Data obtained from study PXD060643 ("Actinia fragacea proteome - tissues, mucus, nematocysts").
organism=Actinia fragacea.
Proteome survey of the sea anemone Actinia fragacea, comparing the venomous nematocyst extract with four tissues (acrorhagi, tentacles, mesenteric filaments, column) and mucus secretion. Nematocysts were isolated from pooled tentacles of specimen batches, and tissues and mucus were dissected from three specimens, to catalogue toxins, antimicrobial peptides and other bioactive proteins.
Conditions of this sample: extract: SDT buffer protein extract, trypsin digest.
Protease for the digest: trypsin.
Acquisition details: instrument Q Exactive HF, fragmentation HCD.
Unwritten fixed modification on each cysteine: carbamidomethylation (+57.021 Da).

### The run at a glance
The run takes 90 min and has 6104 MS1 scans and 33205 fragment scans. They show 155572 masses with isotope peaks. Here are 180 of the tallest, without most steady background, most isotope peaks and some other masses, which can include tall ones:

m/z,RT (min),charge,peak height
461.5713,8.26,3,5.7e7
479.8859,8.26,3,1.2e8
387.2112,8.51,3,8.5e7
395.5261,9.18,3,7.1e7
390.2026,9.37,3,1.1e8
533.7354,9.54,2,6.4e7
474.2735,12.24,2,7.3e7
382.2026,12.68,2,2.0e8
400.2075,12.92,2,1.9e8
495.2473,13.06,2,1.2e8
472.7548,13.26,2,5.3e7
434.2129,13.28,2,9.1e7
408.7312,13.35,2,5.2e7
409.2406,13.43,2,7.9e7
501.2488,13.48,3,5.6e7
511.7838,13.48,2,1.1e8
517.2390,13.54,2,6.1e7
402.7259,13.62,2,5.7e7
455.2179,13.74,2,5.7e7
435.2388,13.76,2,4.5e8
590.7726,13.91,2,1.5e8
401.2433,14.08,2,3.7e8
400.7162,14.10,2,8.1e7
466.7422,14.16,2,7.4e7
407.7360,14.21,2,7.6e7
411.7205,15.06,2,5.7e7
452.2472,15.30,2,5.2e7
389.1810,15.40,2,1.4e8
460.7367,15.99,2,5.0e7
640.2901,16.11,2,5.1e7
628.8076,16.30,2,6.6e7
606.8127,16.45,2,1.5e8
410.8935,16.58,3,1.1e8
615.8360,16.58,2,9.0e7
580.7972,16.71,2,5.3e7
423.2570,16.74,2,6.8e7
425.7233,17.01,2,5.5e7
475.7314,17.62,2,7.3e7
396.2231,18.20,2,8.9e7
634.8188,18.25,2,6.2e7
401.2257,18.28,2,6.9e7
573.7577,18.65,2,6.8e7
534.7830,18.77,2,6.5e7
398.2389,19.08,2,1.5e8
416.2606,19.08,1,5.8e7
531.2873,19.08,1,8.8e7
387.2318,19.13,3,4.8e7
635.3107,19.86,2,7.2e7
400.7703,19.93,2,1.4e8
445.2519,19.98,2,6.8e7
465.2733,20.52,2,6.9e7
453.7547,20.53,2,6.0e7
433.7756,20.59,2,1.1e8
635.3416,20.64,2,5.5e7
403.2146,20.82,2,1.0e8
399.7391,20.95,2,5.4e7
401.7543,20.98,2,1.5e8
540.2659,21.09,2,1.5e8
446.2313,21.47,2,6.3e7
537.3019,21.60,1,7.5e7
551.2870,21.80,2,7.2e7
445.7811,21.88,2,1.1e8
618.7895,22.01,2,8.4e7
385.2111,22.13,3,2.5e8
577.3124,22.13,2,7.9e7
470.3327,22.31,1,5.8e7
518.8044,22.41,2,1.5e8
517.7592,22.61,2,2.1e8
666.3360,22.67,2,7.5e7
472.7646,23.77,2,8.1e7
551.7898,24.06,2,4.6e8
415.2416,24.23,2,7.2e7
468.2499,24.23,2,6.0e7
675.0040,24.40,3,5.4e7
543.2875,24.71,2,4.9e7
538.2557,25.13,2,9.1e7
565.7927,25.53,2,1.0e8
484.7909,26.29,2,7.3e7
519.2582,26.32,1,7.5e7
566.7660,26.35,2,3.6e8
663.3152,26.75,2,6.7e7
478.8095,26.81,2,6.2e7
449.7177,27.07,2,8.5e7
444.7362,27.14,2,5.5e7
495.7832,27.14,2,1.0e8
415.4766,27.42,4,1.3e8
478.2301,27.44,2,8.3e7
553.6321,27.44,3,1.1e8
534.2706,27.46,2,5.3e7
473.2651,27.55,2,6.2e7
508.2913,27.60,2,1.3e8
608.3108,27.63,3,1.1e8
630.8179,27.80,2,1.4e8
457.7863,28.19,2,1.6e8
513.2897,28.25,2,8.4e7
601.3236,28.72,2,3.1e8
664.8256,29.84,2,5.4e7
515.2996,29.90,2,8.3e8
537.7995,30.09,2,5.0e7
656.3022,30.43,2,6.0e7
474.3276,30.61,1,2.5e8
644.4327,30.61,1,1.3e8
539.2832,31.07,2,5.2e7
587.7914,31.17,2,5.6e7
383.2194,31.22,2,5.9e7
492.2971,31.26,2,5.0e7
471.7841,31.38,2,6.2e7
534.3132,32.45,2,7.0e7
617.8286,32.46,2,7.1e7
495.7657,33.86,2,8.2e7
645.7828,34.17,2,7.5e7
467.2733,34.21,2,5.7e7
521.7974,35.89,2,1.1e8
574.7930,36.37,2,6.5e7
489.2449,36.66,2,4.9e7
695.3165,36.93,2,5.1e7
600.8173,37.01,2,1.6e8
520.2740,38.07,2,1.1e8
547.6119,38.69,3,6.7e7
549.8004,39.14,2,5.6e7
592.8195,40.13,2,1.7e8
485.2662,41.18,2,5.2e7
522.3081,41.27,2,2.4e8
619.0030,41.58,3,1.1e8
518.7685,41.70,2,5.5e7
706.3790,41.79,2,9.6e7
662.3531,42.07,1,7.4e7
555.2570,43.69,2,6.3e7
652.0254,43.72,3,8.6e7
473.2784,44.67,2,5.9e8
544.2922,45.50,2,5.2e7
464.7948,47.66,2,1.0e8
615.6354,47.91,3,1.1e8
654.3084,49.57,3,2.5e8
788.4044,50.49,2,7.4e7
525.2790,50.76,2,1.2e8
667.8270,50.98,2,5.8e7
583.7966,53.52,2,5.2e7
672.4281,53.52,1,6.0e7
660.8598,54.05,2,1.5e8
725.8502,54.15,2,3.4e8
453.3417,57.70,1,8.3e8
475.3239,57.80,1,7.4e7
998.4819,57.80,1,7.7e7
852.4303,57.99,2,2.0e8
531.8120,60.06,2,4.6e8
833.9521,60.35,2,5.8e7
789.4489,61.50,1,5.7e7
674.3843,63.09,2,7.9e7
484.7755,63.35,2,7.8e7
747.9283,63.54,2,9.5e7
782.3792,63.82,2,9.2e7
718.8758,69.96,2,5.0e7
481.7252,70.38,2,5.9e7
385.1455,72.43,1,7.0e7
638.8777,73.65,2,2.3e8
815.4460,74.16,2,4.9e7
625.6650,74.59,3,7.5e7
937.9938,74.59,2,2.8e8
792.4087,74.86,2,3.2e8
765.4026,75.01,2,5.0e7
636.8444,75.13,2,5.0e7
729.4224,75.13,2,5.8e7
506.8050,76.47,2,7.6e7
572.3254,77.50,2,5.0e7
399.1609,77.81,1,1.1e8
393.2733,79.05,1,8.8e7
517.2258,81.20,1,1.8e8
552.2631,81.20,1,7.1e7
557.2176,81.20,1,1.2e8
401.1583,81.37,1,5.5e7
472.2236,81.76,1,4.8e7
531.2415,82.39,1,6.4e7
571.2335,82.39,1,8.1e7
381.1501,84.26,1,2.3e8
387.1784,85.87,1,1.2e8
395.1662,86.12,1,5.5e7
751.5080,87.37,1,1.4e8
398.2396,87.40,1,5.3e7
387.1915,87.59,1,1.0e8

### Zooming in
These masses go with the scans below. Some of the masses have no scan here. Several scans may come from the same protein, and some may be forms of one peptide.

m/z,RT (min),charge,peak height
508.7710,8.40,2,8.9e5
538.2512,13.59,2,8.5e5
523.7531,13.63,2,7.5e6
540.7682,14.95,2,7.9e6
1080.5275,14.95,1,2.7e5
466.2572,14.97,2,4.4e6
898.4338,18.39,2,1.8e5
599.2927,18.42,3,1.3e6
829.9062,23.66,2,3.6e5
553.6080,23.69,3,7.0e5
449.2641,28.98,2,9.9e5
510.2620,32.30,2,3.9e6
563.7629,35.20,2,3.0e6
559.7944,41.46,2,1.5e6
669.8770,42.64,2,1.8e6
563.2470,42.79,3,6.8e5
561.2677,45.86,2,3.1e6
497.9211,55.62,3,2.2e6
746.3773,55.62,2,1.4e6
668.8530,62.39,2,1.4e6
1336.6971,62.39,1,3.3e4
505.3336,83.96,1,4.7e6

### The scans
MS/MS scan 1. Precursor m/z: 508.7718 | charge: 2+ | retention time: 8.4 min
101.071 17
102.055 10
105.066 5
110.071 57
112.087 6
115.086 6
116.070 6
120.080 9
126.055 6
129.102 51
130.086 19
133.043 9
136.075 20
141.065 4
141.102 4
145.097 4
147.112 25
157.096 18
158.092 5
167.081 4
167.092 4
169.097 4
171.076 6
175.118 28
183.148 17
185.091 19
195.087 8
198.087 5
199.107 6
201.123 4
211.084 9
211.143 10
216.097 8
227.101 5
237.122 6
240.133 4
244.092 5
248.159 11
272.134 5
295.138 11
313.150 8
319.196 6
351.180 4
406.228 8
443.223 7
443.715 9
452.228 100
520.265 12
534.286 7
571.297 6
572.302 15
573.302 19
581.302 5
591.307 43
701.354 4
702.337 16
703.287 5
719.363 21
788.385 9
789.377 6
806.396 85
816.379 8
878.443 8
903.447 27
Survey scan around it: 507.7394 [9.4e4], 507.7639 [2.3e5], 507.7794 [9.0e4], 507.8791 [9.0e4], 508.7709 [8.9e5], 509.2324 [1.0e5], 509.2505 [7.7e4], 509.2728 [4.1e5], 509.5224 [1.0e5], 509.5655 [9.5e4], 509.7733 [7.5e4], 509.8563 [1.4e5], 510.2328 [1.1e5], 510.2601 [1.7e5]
Peak assignments: 147.112 y1 +K, 248.159 y2 +T, 319.196 y3 +A, 406.228 y4 +S, 534.286 y6 +GA, 591.307 y7 +G, 719.363 y8 +Q, 806.396 y9 +S, 903.447 y10 +P, 452.228 y10++, 211.143 b2 +IP, 129.102 y1-H2O, 130.086 y1-NH3, 573.302 y7-H2O, 701.354 y8-H2O, 702.337 y8-NH3, 351.180 y8-H2O++, 788.385 y9-H2O, 789.377 y9-NH3, 443.223 y10-H2O++, 443.715 y10-NH3++, 183.148 a2, 157.096 internal PS-CO, 167.081 internal PS-H2O, 185.091 internal PS, 198.087 internal SQ-H2O, 216.097 internal SQ, 295.138 internal PSQ-H2O, 313.150 internal PSQ, 101.071 Imm-Q
Suggested sequence: IPSQGGASATK
Confidence: secure
From: Scaffold attachment factor B1-like isoform X1 (LOC116296390, A0A6P8I6C1, Actinia tenebrosa)

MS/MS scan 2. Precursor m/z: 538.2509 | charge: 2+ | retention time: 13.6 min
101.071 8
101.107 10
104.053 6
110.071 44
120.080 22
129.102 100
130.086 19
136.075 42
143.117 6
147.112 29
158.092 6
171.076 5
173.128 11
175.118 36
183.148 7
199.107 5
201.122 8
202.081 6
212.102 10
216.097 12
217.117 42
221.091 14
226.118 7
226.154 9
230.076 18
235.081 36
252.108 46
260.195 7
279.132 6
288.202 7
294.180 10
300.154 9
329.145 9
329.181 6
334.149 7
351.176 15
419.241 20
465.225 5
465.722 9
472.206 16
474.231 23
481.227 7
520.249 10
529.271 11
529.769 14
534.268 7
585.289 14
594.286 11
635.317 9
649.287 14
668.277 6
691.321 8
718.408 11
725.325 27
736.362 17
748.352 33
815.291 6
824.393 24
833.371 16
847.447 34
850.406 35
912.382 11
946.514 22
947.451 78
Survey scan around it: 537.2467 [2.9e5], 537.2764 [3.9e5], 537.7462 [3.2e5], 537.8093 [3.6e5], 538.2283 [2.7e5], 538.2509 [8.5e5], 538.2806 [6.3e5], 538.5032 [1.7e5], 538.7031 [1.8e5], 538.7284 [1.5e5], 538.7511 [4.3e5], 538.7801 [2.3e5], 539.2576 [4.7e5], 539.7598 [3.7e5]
Peak assignments: 147.112 y1 +K, 294.180 y2 +F, 594.286 y5 +GEN, 725.325 y6 +M, 824.393 y7 +V, 481.227 y8++ +H, 252.108 b2 +NH, 351.176 b3 +V, 668.277 b6 +MGE, 129.102 y1-H2O, 130.086 y1-NH3, 235.081 b2-NH3, 334.149 b3-NH3, 101.107 Imm-K, 104.053 Imm-M, 110.071 Imm-H, 120.080 Imm-F
Suggested sequence: NHVMGENFK
Confidence: secure
From: Phosphomannomutase (LOC116291174, A0A6P8HNG2, Actinia tenebrosa)

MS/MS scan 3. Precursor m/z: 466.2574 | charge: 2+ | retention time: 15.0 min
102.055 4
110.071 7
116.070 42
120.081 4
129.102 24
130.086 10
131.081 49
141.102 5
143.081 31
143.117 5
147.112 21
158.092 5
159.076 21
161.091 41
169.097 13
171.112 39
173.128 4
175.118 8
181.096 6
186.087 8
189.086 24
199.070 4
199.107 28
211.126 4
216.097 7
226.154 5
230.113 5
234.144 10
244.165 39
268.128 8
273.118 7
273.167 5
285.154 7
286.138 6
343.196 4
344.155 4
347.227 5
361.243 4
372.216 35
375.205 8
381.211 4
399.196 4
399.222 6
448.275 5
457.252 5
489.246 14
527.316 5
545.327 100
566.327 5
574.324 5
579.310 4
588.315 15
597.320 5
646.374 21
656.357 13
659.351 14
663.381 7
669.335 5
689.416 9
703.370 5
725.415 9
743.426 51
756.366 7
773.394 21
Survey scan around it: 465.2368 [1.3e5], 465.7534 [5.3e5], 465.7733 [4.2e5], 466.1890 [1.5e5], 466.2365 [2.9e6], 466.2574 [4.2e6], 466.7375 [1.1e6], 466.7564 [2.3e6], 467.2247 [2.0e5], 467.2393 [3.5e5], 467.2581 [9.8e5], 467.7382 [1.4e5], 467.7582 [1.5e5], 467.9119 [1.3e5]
Peak assignments: 147.112 y1 +K, 361.243 y3 +TL, 448.275 y4 +S, 545.327 y5 +P, 273.167 y5++, 646.374 y6 +T, 743.426 y7 +P, 372.216 y7++, 189.086 b2 +ST, 286.138 b3 +P, 129.102 y1-H2O, 130.086 y1-NH3, 527.316 y5-H2O, 725.415 y7-H2O, 268.128 b3-H2O, 161.091 a2, 457.252 precursor-H2O++, 399.222 internal PSTL, 597.320 internal PTPSTL
Suggested sequence: STPTPSTLK
Confidence: secure
From: Fasciclin-2-like isoform X1 (LOC116302270, A0A6P8ILU3, Actinia tenebrosa)

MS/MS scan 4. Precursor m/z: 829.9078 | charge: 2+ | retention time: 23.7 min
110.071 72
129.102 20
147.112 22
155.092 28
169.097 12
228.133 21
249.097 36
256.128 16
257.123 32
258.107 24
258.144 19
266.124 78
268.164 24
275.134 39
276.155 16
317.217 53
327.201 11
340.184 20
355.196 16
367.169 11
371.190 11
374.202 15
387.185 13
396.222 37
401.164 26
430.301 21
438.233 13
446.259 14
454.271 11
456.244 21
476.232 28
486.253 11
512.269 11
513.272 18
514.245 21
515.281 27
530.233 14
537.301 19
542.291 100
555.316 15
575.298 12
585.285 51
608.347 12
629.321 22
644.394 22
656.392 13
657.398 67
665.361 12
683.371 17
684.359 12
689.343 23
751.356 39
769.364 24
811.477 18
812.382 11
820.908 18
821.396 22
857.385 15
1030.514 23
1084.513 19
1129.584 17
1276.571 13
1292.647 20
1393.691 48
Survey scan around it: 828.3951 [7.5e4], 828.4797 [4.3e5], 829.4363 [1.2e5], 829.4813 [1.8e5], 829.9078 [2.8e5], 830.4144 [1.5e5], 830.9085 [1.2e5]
Peak assignments: 147.112 y1 +K, 276.155 y2 +E, 476.232 y4 +AE, 575.298 y5 +V, 689.343 y6 +N, 1030.514 y9 +NNL, 1129.584 y10 +V, 1292.647 y11 +Y, 1393.691 y12 +T, 266.124 b2 +HQ, 367.169 b3 +T, 530.233 b4 +Y, 857.385 b7 +VNN, 1084.513 b9 +LN, 129.102 y1-H2O, 258.144 y2-H2O, 387.185 y3-H2O, 249.097 b2-NH3, 820.908 precursor-H2O++, 821.396 precursor-NH3++, 327.201 internal LNV, 110.071 Imm-H
Suggested sequence: HQTYVNNLNVAEEK
Confidence: secure
From: Superoxide dismutase (LOC116292528, A0A6P8HSS1, Actinia tenebrosa)

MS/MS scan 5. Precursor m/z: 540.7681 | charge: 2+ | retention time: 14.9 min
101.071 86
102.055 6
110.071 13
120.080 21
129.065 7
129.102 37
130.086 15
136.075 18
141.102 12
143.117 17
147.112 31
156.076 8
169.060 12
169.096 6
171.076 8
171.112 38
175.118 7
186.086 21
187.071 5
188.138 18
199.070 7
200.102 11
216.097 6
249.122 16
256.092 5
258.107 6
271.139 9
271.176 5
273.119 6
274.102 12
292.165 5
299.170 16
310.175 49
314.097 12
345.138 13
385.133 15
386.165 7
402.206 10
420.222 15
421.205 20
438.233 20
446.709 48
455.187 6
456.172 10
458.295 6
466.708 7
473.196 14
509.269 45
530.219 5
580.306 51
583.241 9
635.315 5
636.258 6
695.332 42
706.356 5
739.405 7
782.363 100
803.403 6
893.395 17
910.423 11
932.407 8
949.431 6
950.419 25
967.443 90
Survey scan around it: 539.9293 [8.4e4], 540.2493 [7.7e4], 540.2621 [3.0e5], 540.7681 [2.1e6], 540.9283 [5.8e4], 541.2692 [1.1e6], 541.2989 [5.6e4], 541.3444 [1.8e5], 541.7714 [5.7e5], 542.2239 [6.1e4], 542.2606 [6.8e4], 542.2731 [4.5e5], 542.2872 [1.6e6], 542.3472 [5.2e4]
Peak assignments: 147.112 y1 +K, 310.175 y2 +Y, 438.233 y3 +Q, 509.269 y4 +A, 580.306 y5 +A, 695.332 y6 +D, 782.363 y7 +S, 910.423 y8 +Q, 967.443 y9 +G, 171.112 b2 +LG, 299.170 b3 +Q, 129.102 y1-H2O, 130.086 y1-NH3, 292.165 y2-H2O, 420.222 y3-H2O, 421.205 y3-NH3, 893.395 y8-NH3, 446.709 y8-H2O++, 949.431 y9-H2O, 950.419 y9-NH3, 143.117 a2, 271.176 a3, 186.086 internal GQ, 187.071 internal DA, 200.102 internal AQ, 216.097 internal QS, 256.092 internal SDA-H2O, 258.107 internal DAA, 271.139 internal AAQ, 273.119 internal GQS, 274.102 internal SDA, 345.138 internal SDAA, 386.165 internal DAAQ, 101.071 Imm-Q, 136.075 Imm-Y
Suggested sequence: LGQSDAAQYK
Confidence: secure
From: Fasciclin-2-like isoform X1 (LOC116302270, A0A6P8ILU3, Actinia tenebrosa)

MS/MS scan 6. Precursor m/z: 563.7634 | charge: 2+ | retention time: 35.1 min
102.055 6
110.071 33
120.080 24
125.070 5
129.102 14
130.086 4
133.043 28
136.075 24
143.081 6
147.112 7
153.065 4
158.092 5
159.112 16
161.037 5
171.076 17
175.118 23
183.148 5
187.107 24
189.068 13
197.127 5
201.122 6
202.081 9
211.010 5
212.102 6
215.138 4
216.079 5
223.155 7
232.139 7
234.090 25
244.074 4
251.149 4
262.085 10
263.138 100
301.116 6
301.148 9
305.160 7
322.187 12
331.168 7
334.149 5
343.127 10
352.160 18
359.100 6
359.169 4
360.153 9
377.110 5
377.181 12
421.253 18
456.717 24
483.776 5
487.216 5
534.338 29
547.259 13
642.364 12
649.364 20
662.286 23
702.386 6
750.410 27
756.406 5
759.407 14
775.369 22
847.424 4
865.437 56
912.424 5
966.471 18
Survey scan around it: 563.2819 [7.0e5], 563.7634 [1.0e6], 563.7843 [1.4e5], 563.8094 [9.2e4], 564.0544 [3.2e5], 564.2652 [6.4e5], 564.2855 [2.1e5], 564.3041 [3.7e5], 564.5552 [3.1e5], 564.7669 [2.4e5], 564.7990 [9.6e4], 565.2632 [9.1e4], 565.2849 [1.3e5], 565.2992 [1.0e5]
Peak assignments: 175.118 y1 +R, 232.139 y2 +G, 547.259 y4 +WE, 662.286 y5 +D, 775.369 y6 +I, 912.424 y7 +H, 456.717 y7++, 352.160 b3 +DVH, 158.092 y1-NH3, 334.149 b3-H2O, 187.107 a2, 102.055 Imm-E, 110.071 Imm-H
Suggested sequence: DVHIDWEGR
Confidence: secure
From: Fasciclin-2-like isoform X1 (LOC116302270, A0A6P8ILU3, Actinia tenebrosa)

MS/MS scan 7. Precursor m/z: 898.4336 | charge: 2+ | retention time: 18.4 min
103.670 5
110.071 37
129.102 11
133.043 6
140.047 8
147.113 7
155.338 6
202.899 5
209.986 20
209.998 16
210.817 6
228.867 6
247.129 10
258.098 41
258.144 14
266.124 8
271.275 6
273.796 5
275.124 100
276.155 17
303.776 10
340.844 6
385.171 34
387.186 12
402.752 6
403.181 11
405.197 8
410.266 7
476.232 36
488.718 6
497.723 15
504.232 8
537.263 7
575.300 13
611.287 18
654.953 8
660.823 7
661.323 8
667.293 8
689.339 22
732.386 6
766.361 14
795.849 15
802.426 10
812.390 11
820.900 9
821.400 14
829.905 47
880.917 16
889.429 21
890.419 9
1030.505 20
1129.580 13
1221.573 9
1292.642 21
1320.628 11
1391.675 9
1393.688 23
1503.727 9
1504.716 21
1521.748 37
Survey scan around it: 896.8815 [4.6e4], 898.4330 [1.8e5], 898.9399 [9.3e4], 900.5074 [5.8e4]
Compared with scan 4, the neutral mass is about 137.05 Da heavier. The peaks in common include scan 4's y2, y4, y5, y6, y9, y10, y11 and y12. Moved by the same mass: that scan's b2 to 403.181 (b3 here), b3 to 504.232 (b4 here), b4 to 667.293 (b5 here), b9 to 1221.573 (b10 here).
Peak assignments: 147.113 y1 +K, 276.155 y2 +E, 405.197 y3 +E, 476.232 y4 +A, 575.300 y5 +V, 689.339 y6 +N, 802.426 y7 +L, 1030.505 y9 +NN, 1129.580 y10 +V, 1292.642 y11 +Y, 1393.688 y12 +T, 1521.748 y13 +Q, 829.905 y14++ +H, 275.124 b2 +HH, 403.181 b3 +Q, 504.232 b4 +T, 667.293 b5 +Y, 766.361 b6 +V, 497.723 b8++ +NN, 1221.573 b10 +LN, 611.287 b10++, 1320.628 b11 +V, 660.823 b11++, 1391.675 b12 +A, 129.102 y1-H2O, 258.144 y2-H2O, 387.186 y3-H2O, 1504.716 y13-NH3, 820.900 y14-H2O++, 821.400 y14-NH3++, 385.171 b3-H2O, 488.718 b8-H2O++, 247.129 a2, 889.429 precursor-H2O++, 266.124 internal HQ, 110.071 Imm-H, 661.323 b11++ isotope
Suggested sequence: HHQTYVNNLNVAEEK
Confidence: secure
From: Superoxide dismutase (LOC116292528, A0A6P8HSS1, Actinia tenebrosa)

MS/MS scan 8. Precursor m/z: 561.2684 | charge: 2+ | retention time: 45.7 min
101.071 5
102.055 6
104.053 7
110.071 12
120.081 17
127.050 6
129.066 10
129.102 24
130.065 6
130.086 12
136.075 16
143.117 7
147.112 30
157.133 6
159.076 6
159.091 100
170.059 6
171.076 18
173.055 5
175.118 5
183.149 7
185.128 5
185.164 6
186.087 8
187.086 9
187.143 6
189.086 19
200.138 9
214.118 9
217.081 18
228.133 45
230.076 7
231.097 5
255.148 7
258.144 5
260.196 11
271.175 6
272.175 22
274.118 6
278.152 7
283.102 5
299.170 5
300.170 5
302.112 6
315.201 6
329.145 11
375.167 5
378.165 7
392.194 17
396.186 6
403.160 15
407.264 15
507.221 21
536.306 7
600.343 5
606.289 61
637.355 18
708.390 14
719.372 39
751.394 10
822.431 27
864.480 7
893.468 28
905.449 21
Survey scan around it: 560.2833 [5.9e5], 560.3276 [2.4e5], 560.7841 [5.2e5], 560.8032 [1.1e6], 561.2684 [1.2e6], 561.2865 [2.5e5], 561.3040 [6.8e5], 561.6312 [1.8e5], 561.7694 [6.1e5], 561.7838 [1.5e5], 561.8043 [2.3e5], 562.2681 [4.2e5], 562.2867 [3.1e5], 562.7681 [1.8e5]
Peak assignments: 147.112 y1 +K, 278.152 y2 +M, 392.194 y3 +N, 507.221 y4 +D, 606.289 y5 +V, 719.372 y6 +I, 905.449 y7 +W, 217.081 b2 +TD, 403.160 b3 +W, 129.102 y1-H2O, 130.086 y1-NH3, 189.086 a2, 375.167 a3, 230.076 internal DN, 272.175 internal WI-CO, 274.118 internal DW-CO, 300.170 internal WI, 302.112 internal DW, 329.145 internal VDN, 104.053 Imm-M, 159.091 Imm-W
Suggested sequence: TDWIVDNMK
Confidence: secure
From: Reticulocalbin-3 (LOC116295890, A0A6P8HTJ0, Actinia tenebrosa)

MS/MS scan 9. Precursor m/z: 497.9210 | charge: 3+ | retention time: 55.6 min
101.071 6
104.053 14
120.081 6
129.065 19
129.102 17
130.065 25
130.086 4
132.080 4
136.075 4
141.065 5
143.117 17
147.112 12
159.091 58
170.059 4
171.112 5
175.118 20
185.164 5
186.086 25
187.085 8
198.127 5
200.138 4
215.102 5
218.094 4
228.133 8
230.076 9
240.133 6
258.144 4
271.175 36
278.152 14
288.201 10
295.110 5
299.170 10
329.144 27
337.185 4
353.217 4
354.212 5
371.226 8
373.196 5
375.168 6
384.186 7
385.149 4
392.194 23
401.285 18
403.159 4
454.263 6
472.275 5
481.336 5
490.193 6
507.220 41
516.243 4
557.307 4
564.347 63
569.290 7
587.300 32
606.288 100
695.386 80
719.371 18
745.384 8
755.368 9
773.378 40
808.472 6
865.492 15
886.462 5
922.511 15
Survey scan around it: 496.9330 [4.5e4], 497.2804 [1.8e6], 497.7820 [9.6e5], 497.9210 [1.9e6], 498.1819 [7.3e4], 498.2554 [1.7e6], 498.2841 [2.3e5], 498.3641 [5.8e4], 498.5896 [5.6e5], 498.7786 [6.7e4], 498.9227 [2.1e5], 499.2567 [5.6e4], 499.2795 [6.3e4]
Against scan 8, the neutral mass is about 370.22 Da heavier. The peaks in common include scan 8's y1, y2, y3, y4, y5 and y6. Moved by the same mass: scan 8's b2 to 587.300 (b5 here), b3 to 773.378 (b6 here).
Peak assignments: 147.112 y1 +K, 278.152 y2 +M, 392.194 y3 +N, 507.220 y4 +D, 606.288 y5 +V, 719.371 y6 +I, 258.144 b2 +KE, 371.226 b3 +L, 472.275 b4 +T, 587.300 b5 +D, 773.378 b6 +W, 886.462 b7 +I, 129.102 y1-H2O, 130.086 y1-NH3, 375.168 y3-NH3, 490.193 y4-NH3, 240.133 b2-H2O, 353.217 b3-H2O, 454.263 b4-H2O, 569.290 b5-H2O, 755.368 b6-H2O, 745.384 a6, 215.102 internal VD, 230.076 internal DN, 329.144 internal VDN, 385.149 internal TDW-H2O, 403.159 internal TDW, 516.243 internal LTDW, 104.053 Imm-M, 159.091 Imm-W
Suggested sequence: KELTDWIVDNMK
Confidence: secure
From: Reticulocalbin-3 (LOC116295890, A0A6P8HTJ0, Actinia tenebrosa)
Likely co-fragmented peptide: AGGLMYLLR, charge 2, m/z 497.28; its peaks: 129.065 b2, 175.118 y1, 186.086 b3, 288.201 y2, 299.170 b4, 401.285 y3, 564.347 y4, 695.386 y5, 808.472 y6, 865.492 y7, 922.511 y8

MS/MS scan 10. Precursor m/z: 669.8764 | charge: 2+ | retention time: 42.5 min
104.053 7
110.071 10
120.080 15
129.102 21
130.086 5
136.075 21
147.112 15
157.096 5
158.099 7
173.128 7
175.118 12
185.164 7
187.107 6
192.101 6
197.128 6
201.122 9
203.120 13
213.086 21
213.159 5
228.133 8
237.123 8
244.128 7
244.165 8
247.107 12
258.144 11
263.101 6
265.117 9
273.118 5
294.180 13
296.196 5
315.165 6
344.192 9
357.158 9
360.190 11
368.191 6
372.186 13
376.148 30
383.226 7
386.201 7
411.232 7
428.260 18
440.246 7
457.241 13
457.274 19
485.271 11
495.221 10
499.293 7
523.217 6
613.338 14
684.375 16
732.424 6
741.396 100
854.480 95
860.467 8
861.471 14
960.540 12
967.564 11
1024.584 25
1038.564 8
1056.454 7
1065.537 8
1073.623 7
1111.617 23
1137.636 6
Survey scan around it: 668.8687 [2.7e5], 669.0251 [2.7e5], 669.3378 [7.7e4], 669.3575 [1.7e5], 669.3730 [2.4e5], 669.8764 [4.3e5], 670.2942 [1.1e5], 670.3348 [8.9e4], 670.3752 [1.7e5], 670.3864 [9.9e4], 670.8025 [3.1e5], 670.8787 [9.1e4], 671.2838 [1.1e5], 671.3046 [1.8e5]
Peak assignments: 175.118 y1 +R, 428.260 y4 +PGV, 499.293 y5 +A, 613.338 y6 +N, 684.375 y7 +A, 741.396 y8 +G, 854.480 y9 +L, 967.564 y10 +I, 1024.584 y11 +G, 1111.617 y12 +S, 228.133 b3 +AGV, 315.165 b4 +S, 372.186 b5 +G, 485.271 b6 +I, 411.232 y4-NH3, 344.192 a5, 457.274 a6, 129.102 internal GV-CO, 157.096 internal GV, 187.107 internal VS, 244.128 internal GVS, 258.144 internal SGI
Suggested sequence: AGVSGILGANAPGVR
Confidence: secure
From: Scaffold attachment factor B1-like isoform X1 (LOC116296390, A0A6P8I6C1, Actinia tenebrosa)

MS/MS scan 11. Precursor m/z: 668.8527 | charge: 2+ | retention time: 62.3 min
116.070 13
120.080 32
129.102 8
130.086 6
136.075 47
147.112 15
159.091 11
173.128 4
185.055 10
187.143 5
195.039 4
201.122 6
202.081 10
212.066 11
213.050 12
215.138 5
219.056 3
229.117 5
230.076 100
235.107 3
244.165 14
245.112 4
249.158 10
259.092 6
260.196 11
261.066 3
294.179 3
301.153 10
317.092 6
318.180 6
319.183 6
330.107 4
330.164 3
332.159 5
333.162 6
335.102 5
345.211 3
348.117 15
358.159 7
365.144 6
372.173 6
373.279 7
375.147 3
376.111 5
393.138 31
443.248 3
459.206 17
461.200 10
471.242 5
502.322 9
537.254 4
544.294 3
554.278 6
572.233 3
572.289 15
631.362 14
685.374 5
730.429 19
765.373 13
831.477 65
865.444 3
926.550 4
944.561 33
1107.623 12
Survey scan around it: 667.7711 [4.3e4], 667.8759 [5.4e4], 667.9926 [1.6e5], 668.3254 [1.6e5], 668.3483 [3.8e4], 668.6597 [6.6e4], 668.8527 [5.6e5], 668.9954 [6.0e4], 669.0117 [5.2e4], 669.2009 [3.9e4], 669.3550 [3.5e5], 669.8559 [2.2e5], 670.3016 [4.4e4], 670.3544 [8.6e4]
Peak assignments: 147.112 y1 +K, 260.196 y2 +I, 373.279 y3 +I, 502.322 y4 +E, 631.362 y5 +E, 730.429 y6 +V, 831.477 y7 +T, 944.561 y8 +L, 1107.623 y9 +Y, 230.076 b2 +DN, 393.138 b3 +Y, 129.102 y1-H2O, 130.086 y1-NH3, 926.550 y8-H2O, 212.066 b2-H2O, 213.050 b2-NH3, 376.111 b3-NH3, 202.081 a2, 365.144 a3, 173.128 internal TV-CO, 187.143 internal LT-CO, 201.122 internal TV, 215.138 internal LT, 229.117 internal VE, 259.092 internal EE, 330.164 internal TVE, 358.159 internal VEE, 372.173 internal EEI, 443.248 internal LTVE, 459.206 internal TVEE, 471.242 internal VEEI, 136.075 Imm-Y
Suggested sequence: DNYLTVEEIIK
Confidence: secure
From: Reticulocalbin-3 (LOC116295890, A0A6P8HTJ0, Actinia tenebrosa)

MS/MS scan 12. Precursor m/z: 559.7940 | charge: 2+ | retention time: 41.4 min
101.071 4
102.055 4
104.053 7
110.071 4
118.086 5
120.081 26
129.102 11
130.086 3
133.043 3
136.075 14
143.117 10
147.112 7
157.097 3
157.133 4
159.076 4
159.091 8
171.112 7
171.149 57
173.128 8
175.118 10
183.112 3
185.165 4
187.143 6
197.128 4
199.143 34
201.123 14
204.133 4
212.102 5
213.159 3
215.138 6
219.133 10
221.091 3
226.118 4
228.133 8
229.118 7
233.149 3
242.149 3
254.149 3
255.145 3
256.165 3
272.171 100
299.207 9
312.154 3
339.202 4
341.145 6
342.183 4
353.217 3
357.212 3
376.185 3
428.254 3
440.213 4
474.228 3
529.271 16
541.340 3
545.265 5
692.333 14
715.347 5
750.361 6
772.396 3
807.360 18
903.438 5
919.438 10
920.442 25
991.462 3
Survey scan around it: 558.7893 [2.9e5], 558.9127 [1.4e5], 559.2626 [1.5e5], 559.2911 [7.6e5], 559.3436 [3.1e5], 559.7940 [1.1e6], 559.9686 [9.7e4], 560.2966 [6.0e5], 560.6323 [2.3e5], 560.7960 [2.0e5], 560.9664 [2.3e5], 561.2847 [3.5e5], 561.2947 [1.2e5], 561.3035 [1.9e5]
Peak assignments: 175.118 y1 +R, 272.171 y2 +P, 474.228 y4 +SD, 545.265 y5 +A, 692.333 y6 +F, 807.360 y7 +D, 920.442 y8 +I, 199.143 b2 +VV, 255.145 y2-NH3, 171.149 a2, 159.076 internal AS, 185.165 internal VI-CO, 201.123 internal ID-CO, 213.159 internal VI, 229.118 internal ID, 376.185 internal IDF, 120.081 Imm-F
Suggested sequence: VVIDFASDPR
Confidence: secure
From: Fasciclin-2-like isoform X1 (LOC116302270, A0A6P8ILU3, Actinia tenebrosa)

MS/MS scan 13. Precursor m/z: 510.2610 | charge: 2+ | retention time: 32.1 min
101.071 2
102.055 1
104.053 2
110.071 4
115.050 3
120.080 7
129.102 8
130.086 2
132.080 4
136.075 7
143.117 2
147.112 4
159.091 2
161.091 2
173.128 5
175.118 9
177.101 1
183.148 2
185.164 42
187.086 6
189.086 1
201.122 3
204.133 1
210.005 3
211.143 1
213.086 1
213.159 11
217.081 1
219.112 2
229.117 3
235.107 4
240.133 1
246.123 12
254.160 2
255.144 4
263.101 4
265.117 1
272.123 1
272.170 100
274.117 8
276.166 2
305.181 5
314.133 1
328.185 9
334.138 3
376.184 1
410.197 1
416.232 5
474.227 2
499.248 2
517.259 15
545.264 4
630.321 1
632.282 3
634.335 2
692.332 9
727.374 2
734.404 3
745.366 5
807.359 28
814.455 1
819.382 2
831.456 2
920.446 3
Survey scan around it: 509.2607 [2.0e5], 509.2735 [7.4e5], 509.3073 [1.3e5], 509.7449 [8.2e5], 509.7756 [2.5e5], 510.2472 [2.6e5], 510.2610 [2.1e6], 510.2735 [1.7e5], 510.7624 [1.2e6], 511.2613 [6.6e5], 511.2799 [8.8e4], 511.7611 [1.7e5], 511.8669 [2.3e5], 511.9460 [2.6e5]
Compared with scan 12, the neutral mass is about 99.07 Da lighter. Shared peaks include scan 12's y1, y2, y4, y5, y6, y7 and y8.
Peak assignments: 175.118 y1 +R, 272.170 y2 +P, 474.227 y4 +SD, 545.264 y5 +A, 692.332 y6 +F, 807.359 y7 +D, 920.446 y8 +I, 213.159 b2 +VI, 328.185 b3 +D, 254.160 y2-H2O, 255.144 y2-NH3, 185.164 a2, 201.122 internal ID-CO, 213.086 internal DP, 219.112 internal FA, 229.117 internal ID, 235.107 internal DF-CO, 263.101 internal DF, 334.138 internal DFA, 376.184 internal IDF, 120.080 Imm-F
Suggested sequence: VIDFASDPR
Confidence: secure
From: Fasciclin-2-like isoform X1 (LOC116302270, A0A6P8ILU3, Actinia tenebrosa)

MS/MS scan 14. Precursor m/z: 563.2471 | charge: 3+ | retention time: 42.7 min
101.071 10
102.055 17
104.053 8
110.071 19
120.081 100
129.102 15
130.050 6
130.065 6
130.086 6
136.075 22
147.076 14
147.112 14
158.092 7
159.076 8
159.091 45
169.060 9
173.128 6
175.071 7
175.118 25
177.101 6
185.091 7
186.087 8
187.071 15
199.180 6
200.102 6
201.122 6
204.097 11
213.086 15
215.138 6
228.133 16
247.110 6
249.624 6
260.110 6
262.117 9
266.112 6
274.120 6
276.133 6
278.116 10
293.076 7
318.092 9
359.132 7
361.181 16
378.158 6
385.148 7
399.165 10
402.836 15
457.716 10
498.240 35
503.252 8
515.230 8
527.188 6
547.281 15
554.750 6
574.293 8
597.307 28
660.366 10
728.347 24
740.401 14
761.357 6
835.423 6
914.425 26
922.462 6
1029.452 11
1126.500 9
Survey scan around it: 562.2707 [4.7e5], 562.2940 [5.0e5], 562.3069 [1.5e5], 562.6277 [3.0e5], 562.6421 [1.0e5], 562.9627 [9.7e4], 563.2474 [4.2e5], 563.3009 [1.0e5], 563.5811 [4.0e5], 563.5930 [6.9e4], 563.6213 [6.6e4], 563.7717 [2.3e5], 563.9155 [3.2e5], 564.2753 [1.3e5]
Peak assignments: 175.118 y1 +R, 361.181 y3 +AD, 498.240 y4 +H, 249.624 y4++, 597.307 y5 +V, 728.347 y6 +M, 914.425 y7 +W, 457.716 y7++, 1029.452 y8 +D, 515.230 y8++, 1126.500 y9 +P, 187.071 b2 +EG, 158.092 y1-NH3, 554.750 y9-H2O++, 169.060 b2-H2O, 102.055 a1, 159.076 a2, 185.091 internal PD-CO, 213.086 internal PD, 262.117 internal FN, 399.165 internal PDW, 104.053 Imm-M, 110.071 Imm-H, 120.081 Imm-F, 159.091 Imm-W
Suggested sequence: EGFNNPDWMVHADR
Confidence: secure
From: Mitochondrial import receptor subunit TOM70-like (LOC116292097, A0A6P8HRE5, Actinia tenebrosa)

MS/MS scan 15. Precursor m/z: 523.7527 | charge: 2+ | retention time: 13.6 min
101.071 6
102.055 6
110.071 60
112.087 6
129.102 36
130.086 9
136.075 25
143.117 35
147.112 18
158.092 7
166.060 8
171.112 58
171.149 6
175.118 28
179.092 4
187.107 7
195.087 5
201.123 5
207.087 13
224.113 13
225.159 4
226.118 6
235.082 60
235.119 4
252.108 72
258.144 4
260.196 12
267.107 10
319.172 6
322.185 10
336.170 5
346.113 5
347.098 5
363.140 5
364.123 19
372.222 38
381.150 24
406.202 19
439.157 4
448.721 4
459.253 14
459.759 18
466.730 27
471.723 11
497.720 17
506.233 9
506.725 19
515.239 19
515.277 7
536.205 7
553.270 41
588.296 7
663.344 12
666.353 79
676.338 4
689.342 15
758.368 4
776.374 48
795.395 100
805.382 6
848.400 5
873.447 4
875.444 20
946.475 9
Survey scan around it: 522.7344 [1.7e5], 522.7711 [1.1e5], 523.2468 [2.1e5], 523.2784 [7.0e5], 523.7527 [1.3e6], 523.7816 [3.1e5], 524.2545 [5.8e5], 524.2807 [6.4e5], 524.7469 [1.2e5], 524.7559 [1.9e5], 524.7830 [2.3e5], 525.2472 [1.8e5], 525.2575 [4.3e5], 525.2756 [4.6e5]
Peak assignments: 175.118 y1 +R, 319.172 y3 +GS, 406.202 y4 +S, 553.270 y5 +F, 666.353 y6 +L, 795.395 y7 +E, 466.730 y8++ +H, 252.108 b2 +NH, 381.150 b3 +E, 158.092 y1-NH3, 235.082 b2-NH3, 363.140 b3-H2O, 364.123 b3-NH3, 224.113 a2, 515.239 precursor-NH3++, 267.107 internal HE, 102.055 Imm-E, 110.071 Imm-H, 112.087 Imm-R-NH3
Suggested sequence: NHELFSGSR
Confidence: secure
From: Reticulocalbin-3 (LOC116295890, A0A6P8HTJ0, Actinia tenebrosa)

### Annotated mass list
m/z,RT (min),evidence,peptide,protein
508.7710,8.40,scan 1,IPSQGGASATK,Scaffold attachment factor B1-like isoform X1 (A0A6P8I6C1)
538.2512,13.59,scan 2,NHVMGENFK,Phosphomannomutase (A0A6P8HNG2)
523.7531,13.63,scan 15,NHELFSGSR,Reticulocalbin-3 (A0A6P8HTJ0)
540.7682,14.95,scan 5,LGQSDAAQYK,Fasciclin-2-like isoform X1 (A0A6P8ILU3)
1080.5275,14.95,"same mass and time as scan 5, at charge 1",LGQSDAAQYK,Fasciclin-2-like isoform X1 (A0A6P8ILU3)
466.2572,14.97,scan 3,STPTPSTLK,Fasciclin-2-like isoform X1 (A0A6P8ILU3)
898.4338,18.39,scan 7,HHQTYVNNLNVAEEK,Superoxide dismutase (A0A6P8HSS1)
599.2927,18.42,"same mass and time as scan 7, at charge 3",HHQTYVNNLNVAEEK,Superoxide dismutase (A0A6P8HSS1)
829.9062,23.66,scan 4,HQTYVNNLNVAEEK,Superoxide dismutase (A0A6P8HSS1)
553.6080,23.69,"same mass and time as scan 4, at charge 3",HQTYVNNLNVAEEK,Superoxide dismutase (A0A6P8HSS1)
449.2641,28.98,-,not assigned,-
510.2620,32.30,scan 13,VIDFASDPR,Fasciclin-2-like isoform X1 (A0A6P8ILU3)
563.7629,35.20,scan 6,DVHIDWEGR,Fasciclin-2-like isoform X1 (A0A6P8ILU3)
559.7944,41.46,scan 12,VVIDFASDPR,Fasciclin-2-like isoform X1 (A0A6P8ILU3)
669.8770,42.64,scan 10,AGVSGILGANAPGVR,Scaffold attachment factor B1-like isoform X1 (A0A6P8I6C1)
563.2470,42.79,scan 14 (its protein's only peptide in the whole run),EGFNNPDWMVHADR,Mitochondrial import receptor subunit TOM70-like (A0A6P8HRE5) (rests on one peptide)
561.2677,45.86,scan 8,TDWIVDNMK,Reticulocalbin-3 (A0A6P8HTJ0)
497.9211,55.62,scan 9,KELTDWIVDNMK,Reticulocalbin-3 (A0A6P8HTJ0)
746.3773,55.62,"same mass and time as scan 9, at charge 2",KELTDWIVDNMK,Reticulocalbin-3 (A0A6P8HTJ0)
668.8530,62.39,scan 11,DNYLTVEEIIK,Reticulocalbin-3 (A0A6P8HTJ0)
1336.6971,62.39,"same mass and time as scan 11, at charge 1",DNYLTVEEIIK,Reticulocalbin-3 (A0A6P8HTJ0)
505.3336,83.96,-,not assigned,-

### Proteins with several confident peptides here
- Scans 1 and 10: 2 peptides of Scaffold attachment factor B1-like isoform X1 (LOC116296390, A0A6P8I6C1, Actinia tenebrosa). These scans cover residues 481-491 and 931-945 of its 1158 residues.
- Scans 3, 5, 6, 12 and 13: 5 peptides of Fasciclin-2-like isoform X1 (LOC116302270, A0A6P8ILU3, Actinia tenebrosa). These scans cover residues 161-170, 193-201, 220-228 and 281-290 of its 831 residues.
- Scans 4 and 7: 2 peptides of Superoxide dismutase (LOC116292528, A0A6P8HSS1, Actinia tenebrosa). These scans cover residues 56-70 of its 224 residues.
- Scans 8, 9, 11 and 15: 4 peptides of Reticulocalbin-3 (LOC116295890, A0A6P8HTJ0, Actinia tenebrosa). These scans cover residues 95-106 and 285-304 of its 318 residues.